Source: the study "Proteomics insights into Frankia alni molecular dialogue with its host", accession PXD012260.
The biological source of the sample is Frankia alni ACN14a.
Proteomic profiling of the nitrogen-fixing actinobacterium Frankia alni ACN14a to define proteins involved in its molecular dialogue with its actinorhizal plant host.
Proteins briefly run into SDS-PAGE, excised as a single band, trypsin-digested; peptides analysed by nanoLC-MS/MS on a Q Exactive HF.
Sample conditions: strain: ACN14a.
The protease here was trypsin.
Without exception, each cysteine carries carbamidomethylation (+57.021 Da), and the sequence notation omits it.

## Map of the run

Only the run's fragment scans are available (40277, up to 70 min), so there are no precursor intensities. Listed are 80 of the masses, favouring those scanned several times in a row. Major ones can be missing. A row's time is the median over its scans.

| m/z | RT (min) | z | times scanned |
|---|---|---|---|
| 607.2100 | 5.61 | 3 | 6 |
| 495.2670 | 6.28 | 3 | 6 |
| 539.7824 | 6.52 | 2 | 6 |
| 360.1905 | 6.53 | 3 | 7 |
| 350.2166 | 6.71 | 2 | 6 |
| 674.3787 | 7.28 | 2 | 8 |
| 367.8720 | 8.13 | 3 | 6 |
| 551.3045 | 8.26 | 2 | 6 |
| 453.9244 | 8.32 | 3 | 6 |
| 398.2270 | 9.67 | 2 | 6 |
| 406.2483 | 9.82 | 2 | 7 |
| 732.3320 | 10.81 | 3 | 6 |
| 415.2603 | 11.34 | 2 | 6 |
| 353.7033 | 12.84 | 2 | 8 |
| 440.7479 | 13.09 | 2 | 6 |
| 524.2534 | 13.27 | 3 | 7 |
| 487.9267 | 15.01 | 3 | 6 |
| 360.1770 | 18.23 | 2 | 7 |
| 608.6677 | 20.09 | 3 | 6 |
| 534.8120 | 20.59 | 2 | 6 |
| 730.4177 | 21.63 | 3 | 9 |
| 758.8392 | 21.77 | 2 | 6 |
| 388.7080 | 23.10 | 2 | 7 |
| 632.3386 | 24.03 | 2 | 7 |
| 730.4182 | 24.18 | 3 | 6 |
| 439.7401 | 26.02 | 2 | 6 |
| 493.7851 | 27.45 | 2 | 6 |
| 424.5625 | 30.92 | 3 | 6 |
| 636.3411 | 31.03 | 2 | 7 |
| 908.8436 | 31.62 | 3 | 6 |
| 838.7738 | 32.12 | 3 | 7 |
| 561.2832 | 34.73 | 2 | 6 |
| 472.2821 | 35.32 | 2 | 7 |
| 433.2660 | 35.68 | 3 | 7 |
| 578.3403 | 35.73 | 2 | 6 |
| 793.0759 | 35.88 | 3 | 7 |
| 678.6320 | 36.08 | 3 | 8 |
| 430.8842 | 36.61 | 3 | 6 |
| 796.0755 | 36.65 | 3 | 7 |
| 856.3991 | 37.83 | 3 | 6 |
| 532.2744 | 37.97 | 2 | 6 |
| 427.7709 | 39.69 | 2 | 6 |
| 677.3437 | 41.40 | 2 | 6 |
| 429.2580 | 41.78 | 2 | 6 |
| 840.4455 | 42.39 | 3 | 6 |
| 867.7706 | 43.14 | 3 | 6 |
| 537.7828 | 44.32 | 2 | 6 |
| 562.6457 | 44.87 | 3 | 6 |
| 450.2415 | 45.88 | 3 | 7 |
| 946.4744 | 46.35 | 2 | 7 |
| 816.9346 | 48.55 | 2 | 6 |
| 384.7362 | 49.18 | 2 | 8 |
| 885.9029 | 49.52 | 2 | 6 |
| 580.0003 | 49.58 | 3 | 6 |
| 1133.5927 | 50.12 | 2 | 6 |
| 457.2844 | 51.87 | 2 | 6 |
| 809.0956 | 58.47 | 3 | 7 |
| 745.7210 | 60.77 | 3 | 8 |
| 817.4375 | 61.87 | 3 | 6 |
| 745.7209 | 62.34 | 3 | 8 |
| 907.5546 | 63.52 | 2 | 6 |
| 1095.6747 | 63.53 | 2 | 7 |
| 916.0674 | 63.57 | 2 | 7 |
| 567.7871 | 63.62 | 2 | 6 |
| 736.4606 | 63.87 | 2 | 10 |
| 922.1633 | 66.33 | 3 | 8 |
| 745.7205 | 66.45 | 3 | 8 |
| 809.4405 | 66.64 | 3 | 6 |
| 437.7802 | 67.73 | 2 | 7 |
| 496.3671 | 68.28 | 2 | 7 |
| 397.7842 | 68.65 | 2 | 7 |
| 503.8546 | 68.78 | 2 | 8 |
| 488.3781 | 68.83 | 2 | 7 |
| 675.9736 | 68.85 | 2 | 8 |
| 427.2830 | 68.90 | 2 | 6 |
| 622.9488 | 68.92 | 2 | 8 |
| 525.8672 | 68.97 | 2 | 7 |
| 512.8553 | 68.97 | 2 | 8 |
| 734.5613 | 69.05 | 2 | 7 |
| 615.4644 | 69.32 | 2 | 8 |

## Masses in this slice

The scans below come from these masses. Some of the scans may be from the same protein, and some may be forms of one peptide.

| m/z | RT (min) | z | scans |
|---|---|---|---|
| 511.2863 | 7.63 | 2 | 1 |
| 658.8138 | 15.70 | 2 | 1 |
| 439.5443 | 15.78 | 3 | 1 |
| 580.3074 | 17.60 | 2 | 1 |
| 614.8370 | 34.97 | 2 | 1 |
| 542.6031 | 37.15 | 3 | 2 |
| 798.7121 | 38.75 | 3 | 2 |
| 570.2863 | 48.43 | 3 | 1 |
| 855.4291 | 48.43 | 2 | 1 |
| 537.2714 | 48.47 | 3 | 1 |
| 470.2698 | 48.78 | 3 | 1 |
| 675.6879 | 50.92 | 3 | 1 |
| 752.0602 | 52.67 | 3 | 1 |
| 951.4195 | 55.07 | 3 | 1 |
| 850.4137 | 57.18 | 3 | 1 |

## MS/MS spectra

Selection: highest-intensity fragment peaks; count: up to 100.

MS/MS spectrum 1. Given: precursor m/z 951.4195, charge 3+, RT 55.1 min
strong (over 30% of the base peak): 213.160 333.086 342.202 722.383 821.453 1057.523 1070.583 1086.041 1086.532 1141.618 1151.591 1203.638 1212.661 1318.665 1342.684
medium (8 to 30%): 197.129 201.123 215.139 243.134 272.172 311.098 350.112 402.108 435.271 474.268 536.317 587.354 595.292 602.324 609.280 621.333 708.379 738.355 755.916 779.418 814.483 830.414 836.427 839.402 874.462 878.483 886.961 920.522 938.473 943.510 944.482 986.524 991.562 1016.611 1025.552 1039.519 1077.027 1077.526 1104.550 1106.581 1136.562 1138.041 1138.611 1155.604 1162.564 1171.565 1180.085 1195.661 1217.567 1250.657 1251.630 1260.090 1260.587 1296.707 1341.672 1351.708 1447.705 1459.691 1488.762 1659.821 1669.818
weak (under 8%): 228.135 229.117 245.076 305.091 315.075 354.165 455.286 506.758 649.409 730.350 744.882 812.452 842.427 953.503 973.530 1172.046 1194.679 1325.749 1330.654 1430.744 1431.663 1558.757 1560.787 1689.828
Explained peaks:
mz,ion
435.271,y3
621.333,y5
722.383,y6
821.453,y7
920.522,y8
991.562,y9
1151.591,y10
1250.657,y11
1351.708,y12
1488.762,y13
744.882,y13 2+
1659.821,y15
830.414,y15 2+
886.961,y16 2+
944.482,y17 2+
1057.523,y19 2+
1086.041,y20 2+
1136.562,y21 2+
1180.085,y22 2+
1260.090,y23 2+
333.086,b3
1077.027,y20-H2O 2+
1077.526,y20-NH3 2+
1171.565,y22-NH3 2+
315.075,b3-H2O
305.091,a3
1260.587,y23 2+ isotope
Possible identities:
* DGCCSTGPEDLGNHTVCAVVTADFLR with an M+1 precursor | 0.99
Source protein: DUF2237 domain-containing protein (FRAAL3804, Q0RJ66)

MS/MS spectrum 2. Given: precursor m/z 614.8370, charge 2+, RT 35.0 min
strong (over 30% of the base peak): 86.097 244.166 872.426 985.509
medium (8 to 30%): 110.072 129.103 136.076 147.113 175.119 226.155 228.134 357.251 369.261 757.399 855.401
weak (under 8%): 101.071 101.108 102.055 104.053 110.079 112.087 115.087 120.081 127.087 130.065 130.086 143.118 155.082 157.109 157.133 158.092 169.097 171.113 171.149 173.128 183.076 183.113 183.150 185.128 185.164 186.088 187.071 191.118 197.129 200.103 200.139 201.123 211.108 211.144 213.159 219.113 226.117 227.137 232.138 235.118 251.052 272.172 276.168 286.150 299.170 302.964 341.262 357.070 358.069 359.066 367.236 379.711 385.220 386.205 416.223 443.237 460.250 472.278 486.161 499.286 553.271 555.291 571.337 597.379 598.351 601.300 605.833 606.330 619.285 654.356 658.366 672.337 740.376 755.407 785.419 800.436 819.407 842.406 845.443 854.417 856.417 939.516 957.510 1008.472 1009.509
Explained peaks: nothing assigned
Possible identities: no confident match

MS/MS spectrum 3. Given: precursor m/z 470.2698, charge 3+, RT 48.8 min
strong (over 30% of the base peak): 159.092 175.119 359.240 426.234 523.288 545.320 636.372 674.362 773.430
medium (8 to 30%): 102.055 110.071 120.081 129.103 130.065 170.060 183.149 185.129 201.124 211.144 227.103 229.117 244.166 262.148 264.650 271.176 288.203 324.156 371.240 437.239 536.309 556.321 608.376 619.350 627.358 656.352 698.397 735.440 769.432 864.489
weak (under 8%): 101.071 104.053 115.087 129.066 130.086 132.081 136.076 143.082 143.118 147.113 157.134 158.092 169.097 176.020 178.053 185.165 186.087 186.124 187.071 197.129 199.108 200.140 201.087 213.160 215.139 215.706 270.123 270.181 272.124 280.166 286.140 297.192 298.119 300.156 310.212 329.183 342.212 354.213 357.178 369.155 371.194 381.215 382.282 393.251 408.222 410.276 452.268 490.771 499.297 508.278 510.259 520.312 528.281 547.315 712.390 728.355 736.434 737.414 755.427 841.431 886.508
Explained peaks:
mz,ion
175.119,y1
288.203,y2
359.240,y3
545.320,y4
674.362,y5
773.430,y6
886.508,y7
200.140,b2
297.192,b3
426.234,b4
523.288,b5
262.148,b5 2+
636.372,b6
735.440,b7
864.489,b8
158.092,y1-NH3
271.176,y2-NH3
342.212,y3-NH3
264.650,y4-NH3 2+
656.352,y5-H2O
755.427,y6-H2O
280.166,b3-NH3
408.222,b4-H2O
619.350,b6-NH3
608.376,a6
157.134,AL-CO internal
169.097,AP internal
183.149,PL-CO internal
185.129,AL internal
185.165,LV-CO internal
199.108,PE-CO internal
201.124,VE-CO internal
211.144,PL internal
213.160,LV internal
227.103,PE internal
229.117,VE internal
310.212,PLV internal
324.156,PEP internal
437.239,PEPL internal
528.281,LVEW internal
536.309,PEPLV internal
102.055,E immonium
159.092,W immonium
Possible identities:
* KAPEPLVEWALR | 0.99
Source protein: Aminoglycoside phospho-transferase (FRAAL5493, Q0REI4)

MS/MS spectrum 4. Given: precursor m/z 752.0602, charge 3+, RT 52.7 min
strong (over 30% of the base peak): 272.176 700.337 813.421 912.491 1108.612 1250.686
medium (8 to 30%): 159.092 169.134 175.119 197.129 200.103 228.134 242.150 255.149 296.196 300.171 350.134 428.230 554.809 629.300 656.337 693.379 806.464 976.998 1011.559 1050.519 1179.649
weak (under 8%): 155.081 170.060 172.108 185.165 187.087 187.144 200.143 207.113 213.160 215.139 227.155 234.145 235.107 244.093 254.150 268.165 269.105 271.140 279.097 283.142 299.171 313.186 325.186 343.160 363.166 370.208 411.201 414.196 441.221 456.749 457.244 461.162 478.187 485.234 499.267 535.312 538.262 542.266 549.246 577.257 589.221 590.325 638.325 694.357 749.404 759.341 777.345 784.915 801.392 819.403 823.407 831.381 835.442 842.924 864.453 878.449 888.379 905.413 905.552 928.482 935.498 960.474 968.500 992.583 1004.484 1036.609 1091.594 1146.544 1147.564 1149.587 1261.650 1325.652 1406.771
Explained peaks:
mz,ion
175.119,y1
441.221,y3
542.266,y4
629.300,y5
700.337,y6
813.421,y7
912.491,y8
456.749,y8 2+
1011.559,y9
1108.612,y10
554.809,y10 2+
1179.649,y11
590.325,y11 2+
1250.686,y12
1406.771,y14
878.449,y17 2+
300.171,b2
428.230,b3
499.267,b4
905.413,b8
1004.484,b9
1091.594,y10-NH3
411.201,b3-NH3
759.341,b6-H2O
1325.652,b13-NH3
272.176,a2
169.134,PV-CO internal
185.165,VL-CO internal
197.129,PV internal
207.113,AY-CO internal
213.160,VL internal
228.134,AGV internal
235.107,AY internal
242.150,LQ internal
244.093,DAG internal
268.165,APV internal
279.097,YD internal
296.196,PVV internal
299.171,AGVA internal
313.186,LQA internal
343.160,DAGV internal
350.134,AYD internal
363.166,QAY internal
159.092,W immonium
Possible identities:
* WLQAYDAGVAAPVVLASTHER | 0.99
Source protein: DUF2237 domain-containing protein (FRAAL3804, Q0RJ66)
Likely also present: QAAGSAVAYLGDTM(ox)VLSATTVSK/3 at m/z 753.06, with b2 200.103, y2 234.145, b3 271.140, y5 535.312, b8 656.337, y7 693.379, y8 806.464, b9 819.403

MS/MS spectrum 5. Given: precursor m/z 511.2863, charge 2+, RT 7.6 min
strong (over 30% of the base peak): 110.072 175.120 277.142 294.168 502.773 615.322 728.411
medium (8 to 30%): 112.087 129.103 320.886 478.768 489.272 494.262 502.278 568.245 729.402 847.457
Explained peaks:
mz,ion
175.120,y1
615.322,y6
728.411,y7
294.168,b2
847.457,b8
277.142,b2-NH3
502.278,prec-H2O 2+
502.773,prec-NH3 2+
110.072,H immonium
112.087,R-NH3 immonium
Possible identities:
* HRLPTAGNR | 0.90
Source protein: Aminoglycoside phospho-transferase (FRAAL5493, Q0REI4)

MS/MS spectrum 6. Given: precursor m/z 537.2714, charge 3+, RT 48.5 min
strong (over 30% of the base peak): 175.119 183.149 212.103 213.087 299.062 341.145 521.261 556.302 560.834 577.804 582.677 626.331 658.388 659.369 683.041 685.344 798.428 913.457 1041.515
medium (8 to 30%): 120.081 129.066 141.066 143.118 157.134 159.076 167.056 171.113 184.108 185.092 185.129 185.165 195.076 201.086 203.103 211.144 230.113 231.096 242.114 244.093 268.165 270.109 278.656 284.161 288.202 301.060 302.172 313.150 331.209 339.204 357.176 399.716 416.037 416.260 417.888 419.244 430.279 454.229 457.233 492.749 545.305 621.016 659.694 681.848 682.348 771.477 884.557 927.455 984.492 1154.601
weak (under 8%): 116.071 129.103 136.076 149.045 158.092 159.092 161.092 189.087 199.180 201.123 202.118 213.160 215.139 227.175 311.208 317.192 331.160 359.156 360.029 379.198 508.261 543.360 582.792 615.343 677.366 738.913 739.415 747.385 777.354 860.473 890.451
Explained peaks:
mz,ion
175.119,y1
288.202,y2
419.244,y3
556.302,y4
278.656,y4 2+
685.344,y5
798.428,y6
399.716,y6 2+
913.457,y7
457.233,y7 2+
984.492,y8
492.749,y8 2+
1041.515,y9
521.261,y9 2+
1154.601,y10
577.804,y10 2+
626.331,y11 2+
129.066,b2
230.113,b3
359.156,b4
158.092,y1-NH3
681.848,y12-H2O 2+
212.103,b3-H2O
341.145,b4-H2O
202.118,a3
331.160,a4
141.066,GT-H2O internal
143.118,LG-CO internal
159.076,GT internal
171.113,LG internal
183.149,PL-CO internal
203.103,TE-CO internal
211.144,PL internal
213.087,TE-H2O internal
231.096,TE internal
244.093,GAD internal
268.165,PLG internal
339.204,PLGA internal
357.176,LGAD internal
454.229,PLGAD internal
682.348,y12-H2O 2+ isotope
Possible identities:
* AGTEPLGADIEHMIR | 0.99
Source protein: Aminoglycoside phospho-transferase (FRAAL5493, Q0REI4)

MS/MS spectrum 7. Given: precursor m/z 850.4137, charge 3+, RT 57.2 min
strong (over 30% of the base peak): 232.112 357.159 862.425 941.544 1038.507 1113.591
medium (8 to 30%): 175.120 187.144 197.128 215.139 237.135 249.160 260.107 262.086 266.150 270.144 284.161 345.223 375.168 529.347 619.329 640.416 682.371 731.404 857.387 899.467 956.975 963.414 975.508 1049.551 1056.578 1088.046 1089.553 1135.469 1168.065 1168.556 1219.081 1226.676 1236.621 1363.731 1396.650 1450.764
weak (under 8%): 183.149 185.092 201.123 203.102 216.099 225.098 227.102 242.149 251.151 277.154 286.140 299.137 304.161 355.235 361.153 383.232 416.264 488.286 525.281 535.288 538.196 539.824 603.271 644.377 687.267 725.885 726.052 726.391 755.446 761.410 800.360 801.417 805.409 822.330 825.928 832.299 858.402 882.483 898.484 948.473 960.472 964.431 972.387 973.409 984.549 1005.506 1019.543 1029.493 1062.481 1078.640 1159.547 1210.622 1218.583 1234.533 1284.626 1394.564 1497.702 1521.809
Explained peaks:
mz,ion
175.120,y1
345.223,y3
416.264,y4
529.347,y5
644.377,y6
731.404,y7
941.544,y9
1056.578,y10
1113.591,y11
1226.676,y12
1363.731,y13
682.371,y13 2+
1450.764,y14
725.885,y14 2+
1521.809,y15
761.410,y15 2+
825.928,y16 2+
899.467,y17 2+
956.975,y18 2+
1038.507,y19 2+
1088.046,y20 2+
1168.065,y21 2+
1218.583,y22 2+
215.139,b2
375.168,b3
948.473,y18-NH3 2+
1029.493,y19-H2O 2+
1159.547,y21-NH3 2+
197.128,b2-H2O
357.159,b3-H2O
187.144,a2
201.123,LS internal
225.098,SH internal
232.112,CV-CO internal
242.149,LAG internal
251.151,HI internal
260.107,CV internal
262.086,TC internal
286.140,IGD internal
355.235,LAGL internal
361.153,TCV internal
538.196,CVYD internal
726.391,y14 2+ isotope
1219.081,y22 2+ isotope
Possible identities:
* ITCVYDFEASHIGDPLSDLAGLR | 0.99
Source protein: Aminoglycoside phospho-transferase (FRAAL5493, Q0REI4)

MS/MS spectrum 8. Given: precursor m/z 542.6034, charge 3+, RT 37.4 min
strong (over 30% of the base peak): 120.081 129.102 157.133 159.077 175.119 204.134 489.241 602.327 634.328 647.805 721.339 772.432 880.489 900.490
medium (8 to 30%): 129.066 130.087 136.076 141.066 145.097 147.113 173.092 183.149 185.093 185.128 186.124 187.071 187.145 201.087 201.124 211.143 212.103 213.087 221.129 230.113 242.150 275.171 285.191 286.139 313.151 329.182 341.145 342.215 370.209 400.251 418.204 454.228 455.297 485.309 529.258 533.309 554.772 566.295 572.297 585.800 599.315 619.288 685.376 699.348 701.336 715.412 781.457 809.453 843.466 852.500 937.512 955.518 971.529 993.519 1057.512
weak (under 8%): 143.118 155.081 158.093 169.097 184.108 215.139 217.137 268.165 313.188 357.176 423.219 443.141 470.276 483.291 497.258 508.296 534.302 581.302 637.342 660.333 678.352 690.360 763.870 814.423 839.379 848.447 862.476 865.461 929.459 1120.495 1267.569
Relative to scan 6, this peptide measures about 16.00 Da heavier. Recurring here: that scan's b2, b3 and y1. Moved by the same mass: that scan's y4 to 572.297, y5 to 701.336, y6 to 814.423, y7 to 929.459, y9 to 1057.512.
Explained peaks:
mz,ion
175.119,y1
572.297,y4
701.336,y5
814.423,y6
929.459,y7
1057.512,y9
529.258,y9 2+
585.800,y10 2+
634.328,y11 2+
129.066,b2
230.113,b3
158.093,y1-NH3
508.296,y4-CH4SO
637.342,y5-CH4SO
497.258,y9-CH4SO 2+
212.103,b3-H2O
341.145,b4-H2O
Possible identities:
* AGTEPLGADIEHM(ox)IR | 0.90
Source protein: Aminoglycoside phospho-transferase (FRAAL5493, Q0REI4)
Likely also present: LAGAGLLAGGER/2 at m/z 542.81, with b2 185.128, b3 242.150, b4 313.188, b5 370.209, y4 418.204, b6 483.291, y5 489.241, y6 602.327, y7 715.412, y8 772.432, b10 781.457, y9 843.466, y10 900.490, y11 971.529

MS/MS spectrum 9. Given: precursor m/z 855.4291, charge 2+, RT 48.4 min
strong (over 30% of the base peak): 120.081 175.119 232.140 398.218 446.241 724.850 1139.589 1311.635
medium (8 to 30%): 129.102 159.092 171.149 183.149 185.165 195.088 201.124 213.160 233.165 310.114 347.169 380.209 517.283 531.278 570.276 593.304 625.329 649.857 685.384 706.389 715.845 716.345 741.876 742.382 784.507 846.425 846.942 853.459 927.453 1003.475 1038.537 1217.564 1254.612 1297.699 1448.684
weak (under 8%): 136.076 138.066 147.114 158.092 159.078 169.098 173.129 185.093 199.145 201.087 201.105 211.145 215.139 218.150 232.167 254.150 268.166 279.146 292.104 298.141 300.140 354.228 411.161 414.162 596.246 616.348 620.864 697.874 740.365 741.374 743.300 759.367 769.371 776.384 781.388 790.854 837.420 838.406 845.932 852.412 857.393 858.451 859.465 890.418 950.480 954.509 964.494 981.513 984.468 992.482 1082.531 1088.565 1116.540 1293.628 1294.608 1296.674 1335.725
Explained peaks:
mz,ion
175.119,y1
232.140,y2
347.169,y3
446.241,y4
593.304,y5
706.389,y6
853.459,y7
981.513,y8
1038.537,y9
1139.589,y10
1254.612,y11
1311.635,y12
1448.684,y13
724.850,y13 2+
781.388,y14 2+
398.218,b3
570.276,b5
1003.475,b9
1116.540,b10
158.092,y1-NH3
964.494,y8-NH3
1293.628,y12-H2O
1294.608,y12-NH3
715.845,y13-H2O 2+
716.345,y13-NH3 2+
380.209,b3-H2O
759.367,b14-NH3 2+
233.165,a2
845.932,prec-H2O 2+
846.425,prec-NH3 2+
159.078,TG internal
195.088,HG internal
310.114,HGD internal
411.161,HGDT internal
120.081,F immonium
Possible identities:
* FIHGDTGQFLFVDGR with an M+1 precursor | 0.99
Source protein: Aminoglycoside phospho-transferase (FRAAL5493, Q0REI4)

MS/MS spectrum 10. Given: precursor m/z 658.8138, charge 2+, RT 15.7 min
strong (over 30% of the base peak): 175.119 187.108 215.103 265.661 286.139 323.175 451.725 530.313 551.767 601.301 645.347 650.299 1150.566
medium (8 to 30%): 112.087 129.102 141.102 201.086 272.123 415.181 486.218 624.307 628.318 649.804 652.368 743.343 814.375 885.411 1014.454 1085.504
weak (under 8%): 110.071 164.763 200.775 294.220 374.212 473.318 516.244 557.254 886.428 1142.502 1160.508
Explained peaks:
mz,ion
175.119,y1
530.313,y4
645.347,y5
451.725,y8 2+
516.244,y9 2+
551.767,y10 2+
601.301,y11 2+
215.103,b2
286.139,b3
415.181,b4
486.218,b5
557.254,b6
1142.502,b11
628.318,y5-NH3
743.343,y6-NH3
814.375,y7-NH3
885.411,y8-NH3
1014.454,y9-NH3
1085.504,y10-NH3
187.108,a2
649.804,prec-H2O 2+
650.299,prec-NH3 2+
201.086,AE internal
272.123,AEA internal
112.087,R-NH3 immonium
Possible identities:
* DVAEAADDAQRR | 0.99
Source protein: Aminoglycoside phospho-transferase (FRAAL5493, Q0REI4)

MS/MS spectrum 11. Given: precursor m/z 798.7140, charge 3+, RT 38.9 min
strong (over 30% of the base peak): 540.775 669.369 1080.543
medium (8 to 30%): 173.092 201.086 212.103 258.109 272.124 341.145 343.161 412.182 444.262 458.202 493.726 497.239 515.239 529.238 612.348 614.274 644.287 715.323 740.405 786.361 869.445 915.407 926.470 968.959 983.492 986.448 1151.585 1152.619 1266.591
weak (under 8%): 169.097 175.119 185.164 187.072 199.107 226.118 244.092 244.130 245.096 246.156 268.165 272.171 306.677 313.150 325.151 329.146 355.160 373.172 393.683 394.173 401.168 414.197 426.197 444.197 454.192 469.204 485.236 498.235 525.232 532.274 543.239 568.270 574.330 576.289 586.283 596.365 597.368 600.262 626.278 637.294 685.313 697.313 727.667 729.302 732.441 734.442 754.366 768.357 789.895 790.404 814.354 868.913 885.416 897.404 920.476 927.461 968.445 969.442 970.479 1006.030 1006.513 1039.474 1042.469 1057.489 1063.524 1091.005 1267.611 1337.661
Explained peaks:
mz,ion
175.119,y1
246.156,y2
444.262,y4
612.348,y6
306.677,y6 2+
669.369,y7
740.405,y8
869.445,y9
926.470,y10
983.492,y11
1080.543,y12
540.775,y12 2+
1151.585,y13
576.289,y13 2+
1266.591,y14
1337.661,y15
173.092,b2
244.130,b3
373.172,b4
515.239,b6
644.287,b7
715.323,b8
786.361,b9
915.407,b10
986.448,b11
1057.489,b12
1063.524,y12-NH3
226.118,b3-H2O
355.160,b4-H2O
426.197,b5-H2O
497.239,b6-H2O
626.278,b7-H2O
697.313,b8-H2O
768.357,b9-H2O
897.404,b10-H2O
968.445,b11-H2O
1039.474,b12-H2O
169.097,AP internal
187.072,AD internal
199.107,PT internal
201.086,AE internal
212.103,PGG internal
244.092,GGE internal
258.109,AAD internal
272.124,AAE internal
329.146,AAAD internal
341.145,DAPG internal
343.161,AAEA internal
401.168,EAAE internal
412.182,PGGEA internal
469.204,PGGEAG internal
969.442,b11-H2O isotope
Possible identities:
* TAAEAAEAAEAAADAPGGEAGPAPTAR | 0.99
Source protein: Aminoglycoside phospho-transferase (FRAAL5493, Q0REI4)

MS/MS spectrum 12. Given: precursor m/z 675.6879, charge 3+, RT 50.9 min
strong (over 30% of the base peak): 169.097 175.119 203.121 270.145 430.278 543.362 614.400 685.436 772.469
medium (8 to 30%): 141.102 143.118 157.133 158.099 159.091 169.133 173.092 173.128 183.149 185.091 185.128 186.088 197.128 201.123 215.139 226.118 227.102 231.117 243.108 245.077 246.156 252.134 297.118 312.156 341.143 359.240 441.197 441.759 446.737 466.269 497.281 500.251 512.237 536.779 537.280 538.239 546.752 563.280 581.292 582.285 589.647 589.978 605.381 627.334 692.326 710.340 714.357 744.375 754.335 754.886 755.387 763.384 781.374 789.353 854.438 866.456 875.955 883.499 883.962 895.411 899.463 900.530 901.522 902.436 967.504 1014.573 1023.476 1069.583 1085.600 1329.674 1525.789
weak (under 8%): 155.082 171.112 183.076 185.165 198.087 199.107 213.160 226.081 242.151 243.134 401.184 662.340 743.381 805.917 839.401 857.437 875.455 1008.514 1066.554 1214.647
Explained peaks:
mz,ion
175.119,y1
246.156,y2
359.240,y3
430.278,y4
543.362,y5
614.400,y6
685.436,y7
772.469,y8
900.530,y9
1014.573,y10
1085.600,y11
1214.647,y12
1329.674,y13
1525.789,y15
231.117,b2
500.251,b5
883.499,y9-NH3
441.759,y9-H2O 2+
754.886,y15-NH3 2+
203.121,a2
141.102,PA-CO internal
155.082,AT-H2O internal
157.133,AL-CO internal
169.097,PA internal
169.133,VP-CO internal
171.112,TP-CO internal
173.092,AT internal
185.128,AL internal
186.088,AN internal
197.128,VP internal
199.107,TP internal
243.108,NQ internal
245.077,DE internal
252.134,PAT-H2O internal
270.145,PAT internal
312.156,PVD internal
441.197,PVDE internal
466.269,PATPV internal
512.237,PVDEA internal
581.292,PATPVD internal
755.387,y15-NH3 2+ isotope
Possible identities:
* MVPATPVDEANQSAALALAR | 0.99
Source protein: Aminoglycoside phospho-transferase (FRAAL5493, Q0REI4)

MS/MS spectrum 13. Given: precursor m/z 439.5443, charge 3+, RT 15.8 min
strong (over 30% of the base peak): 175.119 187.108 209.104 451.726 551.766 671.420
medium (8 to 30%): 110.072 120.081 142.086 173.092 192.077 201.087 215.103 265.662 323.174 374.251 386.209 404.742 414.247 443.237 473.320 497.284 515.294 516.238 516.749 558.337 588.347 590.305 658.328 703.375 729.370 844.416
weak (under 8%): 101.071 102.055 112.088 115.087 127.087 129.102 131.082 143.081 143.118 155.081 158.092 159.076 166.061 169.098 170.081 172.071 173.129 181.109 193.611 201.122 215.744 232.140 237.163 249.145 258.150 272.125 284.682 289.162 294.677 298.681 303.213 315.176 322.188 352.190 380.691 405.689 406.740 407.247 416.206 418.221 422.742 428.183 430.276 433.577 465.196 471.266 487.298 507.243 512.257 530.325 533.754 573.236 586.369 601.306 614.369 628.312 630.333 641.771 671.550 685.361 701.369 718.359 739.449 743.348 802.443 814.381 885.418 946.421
The same neutral mass as scan 10, in a different charge state and at about the same time. Recurring here: scan 10's b2, y1, y4, y8 2+, y9 2+, y10 2+ and y11 2+.
Explained peaks:
mz,ion
175.119,y1
530.325,y4
265.662,y4 2+
323.174,y5 2+
380.691,y6 2+
416.206,y7 2+
451.726,y8 2+
516.238,y9 2+
551.766,y10 2+
601.306,y11 2+
215.103,b2
158.092,y1-NH3
628.312,y5-NH3
743.348,y6-NH3
814.381,y7-NH3
885.418,y8-NH3
507.243,y9-H2O 2+
187.108,a2
272.125,AEA internal
101.071,Q immonium
102.055,E immonium
112.088,R-NH3 immonium
Possible identities:
* DVAEAADDAQRR | 0.99
Source protein: Aminoglycoside phospho-transferase (FRAAL5493, Q0REI4)
Likely also present: GRGGTTAGAFGPGGR/3 at m/z 440.23, with y2 232.140, y3 289.162, y5 443.237, y6 590.305, b8 658.328, y8 718.359, b9 729.370

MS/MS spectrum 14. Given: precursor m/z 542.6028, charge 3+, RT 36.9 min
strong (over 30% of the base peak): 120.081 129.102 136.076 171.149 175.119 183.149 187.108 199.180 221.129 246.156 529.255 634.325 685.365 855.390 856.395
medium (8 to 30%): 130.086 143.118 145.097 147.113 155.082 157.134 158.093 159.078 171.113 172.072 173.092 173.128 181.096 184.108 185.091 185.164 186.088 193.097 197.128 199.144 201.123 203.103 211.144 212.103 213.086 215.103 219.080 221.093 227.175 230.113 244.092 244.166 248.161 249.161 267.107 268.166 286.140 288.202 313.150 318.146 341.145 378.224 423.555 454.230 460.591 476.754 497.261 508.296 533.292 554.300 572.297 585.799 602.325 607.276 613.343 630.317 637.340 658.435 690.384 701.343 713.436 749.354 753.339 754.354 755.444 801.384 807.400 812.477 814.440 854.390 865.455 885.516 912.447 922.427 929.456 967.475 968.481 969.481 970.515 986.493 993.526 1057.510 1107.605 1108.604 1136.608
Same precursor as scan 8. Recurring here: that scan's y1, y4, y5, y7, y9, y9 2+, y10 2+ and y11 2+.
Explained peaks:
mz,ion
175.119,y1
288.202,y2
572.297,y4
701.343,y5
929.456,y7
1057.510,y9
529.255,y9 2+
585.799,y10 2+
634.325,y11 2+
230.113,b3
158.093,y1-NH3
508.296,y4-CH4SO
637.340,y5-CH4SO
865.455,y7-CH4SO
497.261,y9-CH4SO 2+
602.325,y11-CH4SO 2+
212.103,b3-H2O
341.145,b4-H2O
Possible identities:
* AGTEPLGADIEHM(ox)IR | 0.99
Source protein: Aminoglycoside phospho-transferase (FRAAL5493, Q0REI4)

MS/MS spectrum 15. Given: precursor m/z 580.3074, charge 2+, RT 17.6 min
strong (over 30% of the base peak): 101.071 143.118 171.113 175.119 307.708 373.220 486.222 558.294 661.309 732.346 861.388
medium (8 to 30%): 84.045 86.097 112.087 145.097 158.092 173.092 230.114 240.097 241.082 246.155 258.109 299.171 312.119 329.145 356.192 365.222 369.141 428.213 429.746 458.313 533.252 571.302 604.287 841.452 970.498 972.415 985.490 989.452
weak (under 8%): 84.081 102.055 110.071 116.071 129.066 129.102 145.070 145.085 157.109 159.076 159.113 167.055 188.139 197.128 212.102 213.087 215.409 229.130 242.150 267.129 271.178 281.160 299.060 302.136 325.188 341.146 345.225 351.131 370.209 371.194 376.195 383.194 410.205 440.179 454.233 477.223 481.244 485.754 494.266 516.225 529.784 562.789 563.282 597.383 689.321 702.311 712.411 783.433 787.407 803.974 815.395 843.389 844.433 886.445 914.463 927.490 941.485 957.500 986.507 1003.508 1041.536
Explained peaks:
mz,ion
175.119,y1
246.155,y2
345.225,y3
458.313,y4
307.708,y5 2+
365.222,y6 2+
429.746,y7 2+
494.266,y8 2+
529.784,y9 2+
173.092,b2
302.136,b3
702.311,b6
815.395,b7
914.463,b8
985.490,b9
157.109,y1-H2O
158.092,y1-NH3
229.130,y2-NH3
597.383,y5-NH3
712.411,y6-NH3
841.452,y7-NH3
970.498,y8-NH3
485.754,y8-NH3 2+
1041.536,y9-NH3
145.097,a2
957.500,a9
571.302,prec-H2O 2+
84.045,E-H2O immonium
86.097,L/I immonium
102.055,E immonium
112.087,R-NH3 immonium
Possible identities:
* TAEEDRLVAR | 0.99
Source protein: Aminoglycoside phospho-transferase (FRAAL5493, Q0REI4)
Likely also present: GLQEAGACPTR/2 at m/z 580.28, with b2 171.113, b3 299.171, y3 373.220, b4 428.213, y4 533.252, y5 604.287, y6 661.309, y7 732.346, y8 861.388, y9 989.452

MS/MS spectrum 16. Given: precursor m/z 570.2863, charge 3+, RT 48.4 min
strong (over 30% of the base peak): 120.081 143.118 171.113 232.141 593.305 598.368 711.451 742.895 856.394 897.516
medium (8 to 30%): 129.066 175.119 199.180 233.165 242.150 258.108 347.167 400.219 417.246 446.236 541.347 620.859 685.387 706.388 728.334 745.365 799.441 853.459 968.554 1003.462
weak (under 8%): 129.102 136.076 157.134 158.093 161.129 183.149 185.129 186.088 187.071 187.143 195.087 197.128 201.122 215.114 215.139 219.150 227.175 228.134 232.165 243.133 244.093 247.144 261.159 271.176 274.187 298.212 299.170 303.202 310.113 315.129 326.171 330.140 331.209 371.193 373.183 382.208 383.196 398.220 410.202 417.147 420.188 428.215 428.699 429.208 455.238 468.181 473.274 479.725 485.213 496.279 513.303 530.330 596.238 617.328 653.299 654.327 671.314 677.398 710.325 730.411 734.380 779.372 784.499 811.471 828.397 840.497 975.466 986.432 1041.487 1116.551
Explained peaks:
mz,ion
175.119,y1
232.141,y2
347.167,y3
446.236,y4
593.305,y5
706.388,y6
853.459,y7
261.159,b2
398.220,b3
455.238,b4
671.314,b6
728.334,b7
856.394,b8
428.699,b8 2+
1003.462,b9
1116.551,b10
158.093,y1-NH3
215.114,y2-NH3
330.140,y3-NH3
429.208,y4-NH3
653.299,b6-H2O
710.325,b7-H2O
420.188,b8-NH3 2+
986.432,b9-NH3
233.165,a2
828.397,a8
975.466,a9
186.088,GQ internal
195.087,HG internal
219.150,FV-CO internal
247.144,FV internal
310.113,HGD internal
120.081,F immonium
Possible identities:
* FIHGDTGQFLFVDGR | 0.99
Source protein: Aminoglycoside phospho-transferase (FRAAL5493, Q0REI4)

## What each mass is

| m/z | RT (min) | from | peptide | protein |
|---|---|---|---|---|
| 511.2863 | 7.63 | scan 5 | HRLPTAGNR | Aminoglycoside phospho-transferase (Q0REI4) |
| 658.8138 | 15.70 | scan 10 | DVAEAADDAQRR | Aminoglycoside phospho-transferase (Q0REI4) |
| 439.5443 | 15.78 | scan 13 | DVAEAADDAQRR | Aminoglycoside phospho-transferase (Q0REI4) |
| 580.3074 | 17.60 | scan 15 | TAEEDRLVAR | Aminoglycoside phospho-transferase (Q0REI4) |
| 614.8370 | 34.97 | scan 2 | unassigned | - |
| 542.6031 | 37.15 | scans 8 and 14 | AGTEPLGADIEHM(ox)IR | Aminoglycoside phospho-transferase (Q0REI4) |
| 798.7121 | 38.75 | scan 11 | TAAEAAEAAEAAADAPGGEAGPAPTAR | Aminoglycoside phospho-transferase (Q0REI4) |
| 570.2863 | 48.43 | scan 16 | FIHGDTGQFLFVDGR | Aminoglycoside phospho-transferase (Q0REI4) |
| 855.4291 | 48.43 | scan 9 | FIHGDTGQFLFVDGR with an M+1 precursor | Aminoglycoside phospho-transferase (Q0REI4) |
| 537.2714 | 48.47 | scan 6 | AGTEPLGADIEHMIR | Aminoglycoside phospho-transferase (Q0REI4) |
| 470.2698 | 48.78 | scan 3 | KAPEPLVEWALR | Aminoglycoside phospho-transferase (Q0REI4) |
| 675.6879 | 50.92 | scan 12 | MVPATPVDEANQSAALALAR | Aminoglycoside phospho-transferase (Q0REI4) |
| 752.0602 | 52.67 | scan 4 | WLQAYDAGVAAPVVLASTHER | DUF2237 domain-containing protein (Q0RJ66) |
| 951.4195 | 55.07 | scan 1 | DGCCSTGPEDLGNHTVCAVVTADFLR with an M+1 precursor | DUF2237 domain-containing protein (Q0RJ66) |
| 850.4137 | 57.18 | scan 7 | ITCVYDFEASHIGDPLSDLAGLR | Aminoglycoside phospho-transferase (Q0REI4) |

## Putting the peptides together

- Scans 1 and 4: 2 peptides of DUF2237 domain-containing protein (FRAAL3804, Q0RJ66). These scans cover residues 24-49 and 83-103 of its 128 residues.
- Scans 3, 5, 6, 7, 8, 9, 10, 11, 12, 13, 14, 15 and 16: 9 peptides of Aminoglycoside phospho-transferase (FRAAL5493, Q0REI4). These scans cover residues 2-38, 129-140, 192-203, 207-215, 218-255, 258-272 and 368-387 of its 472 residues.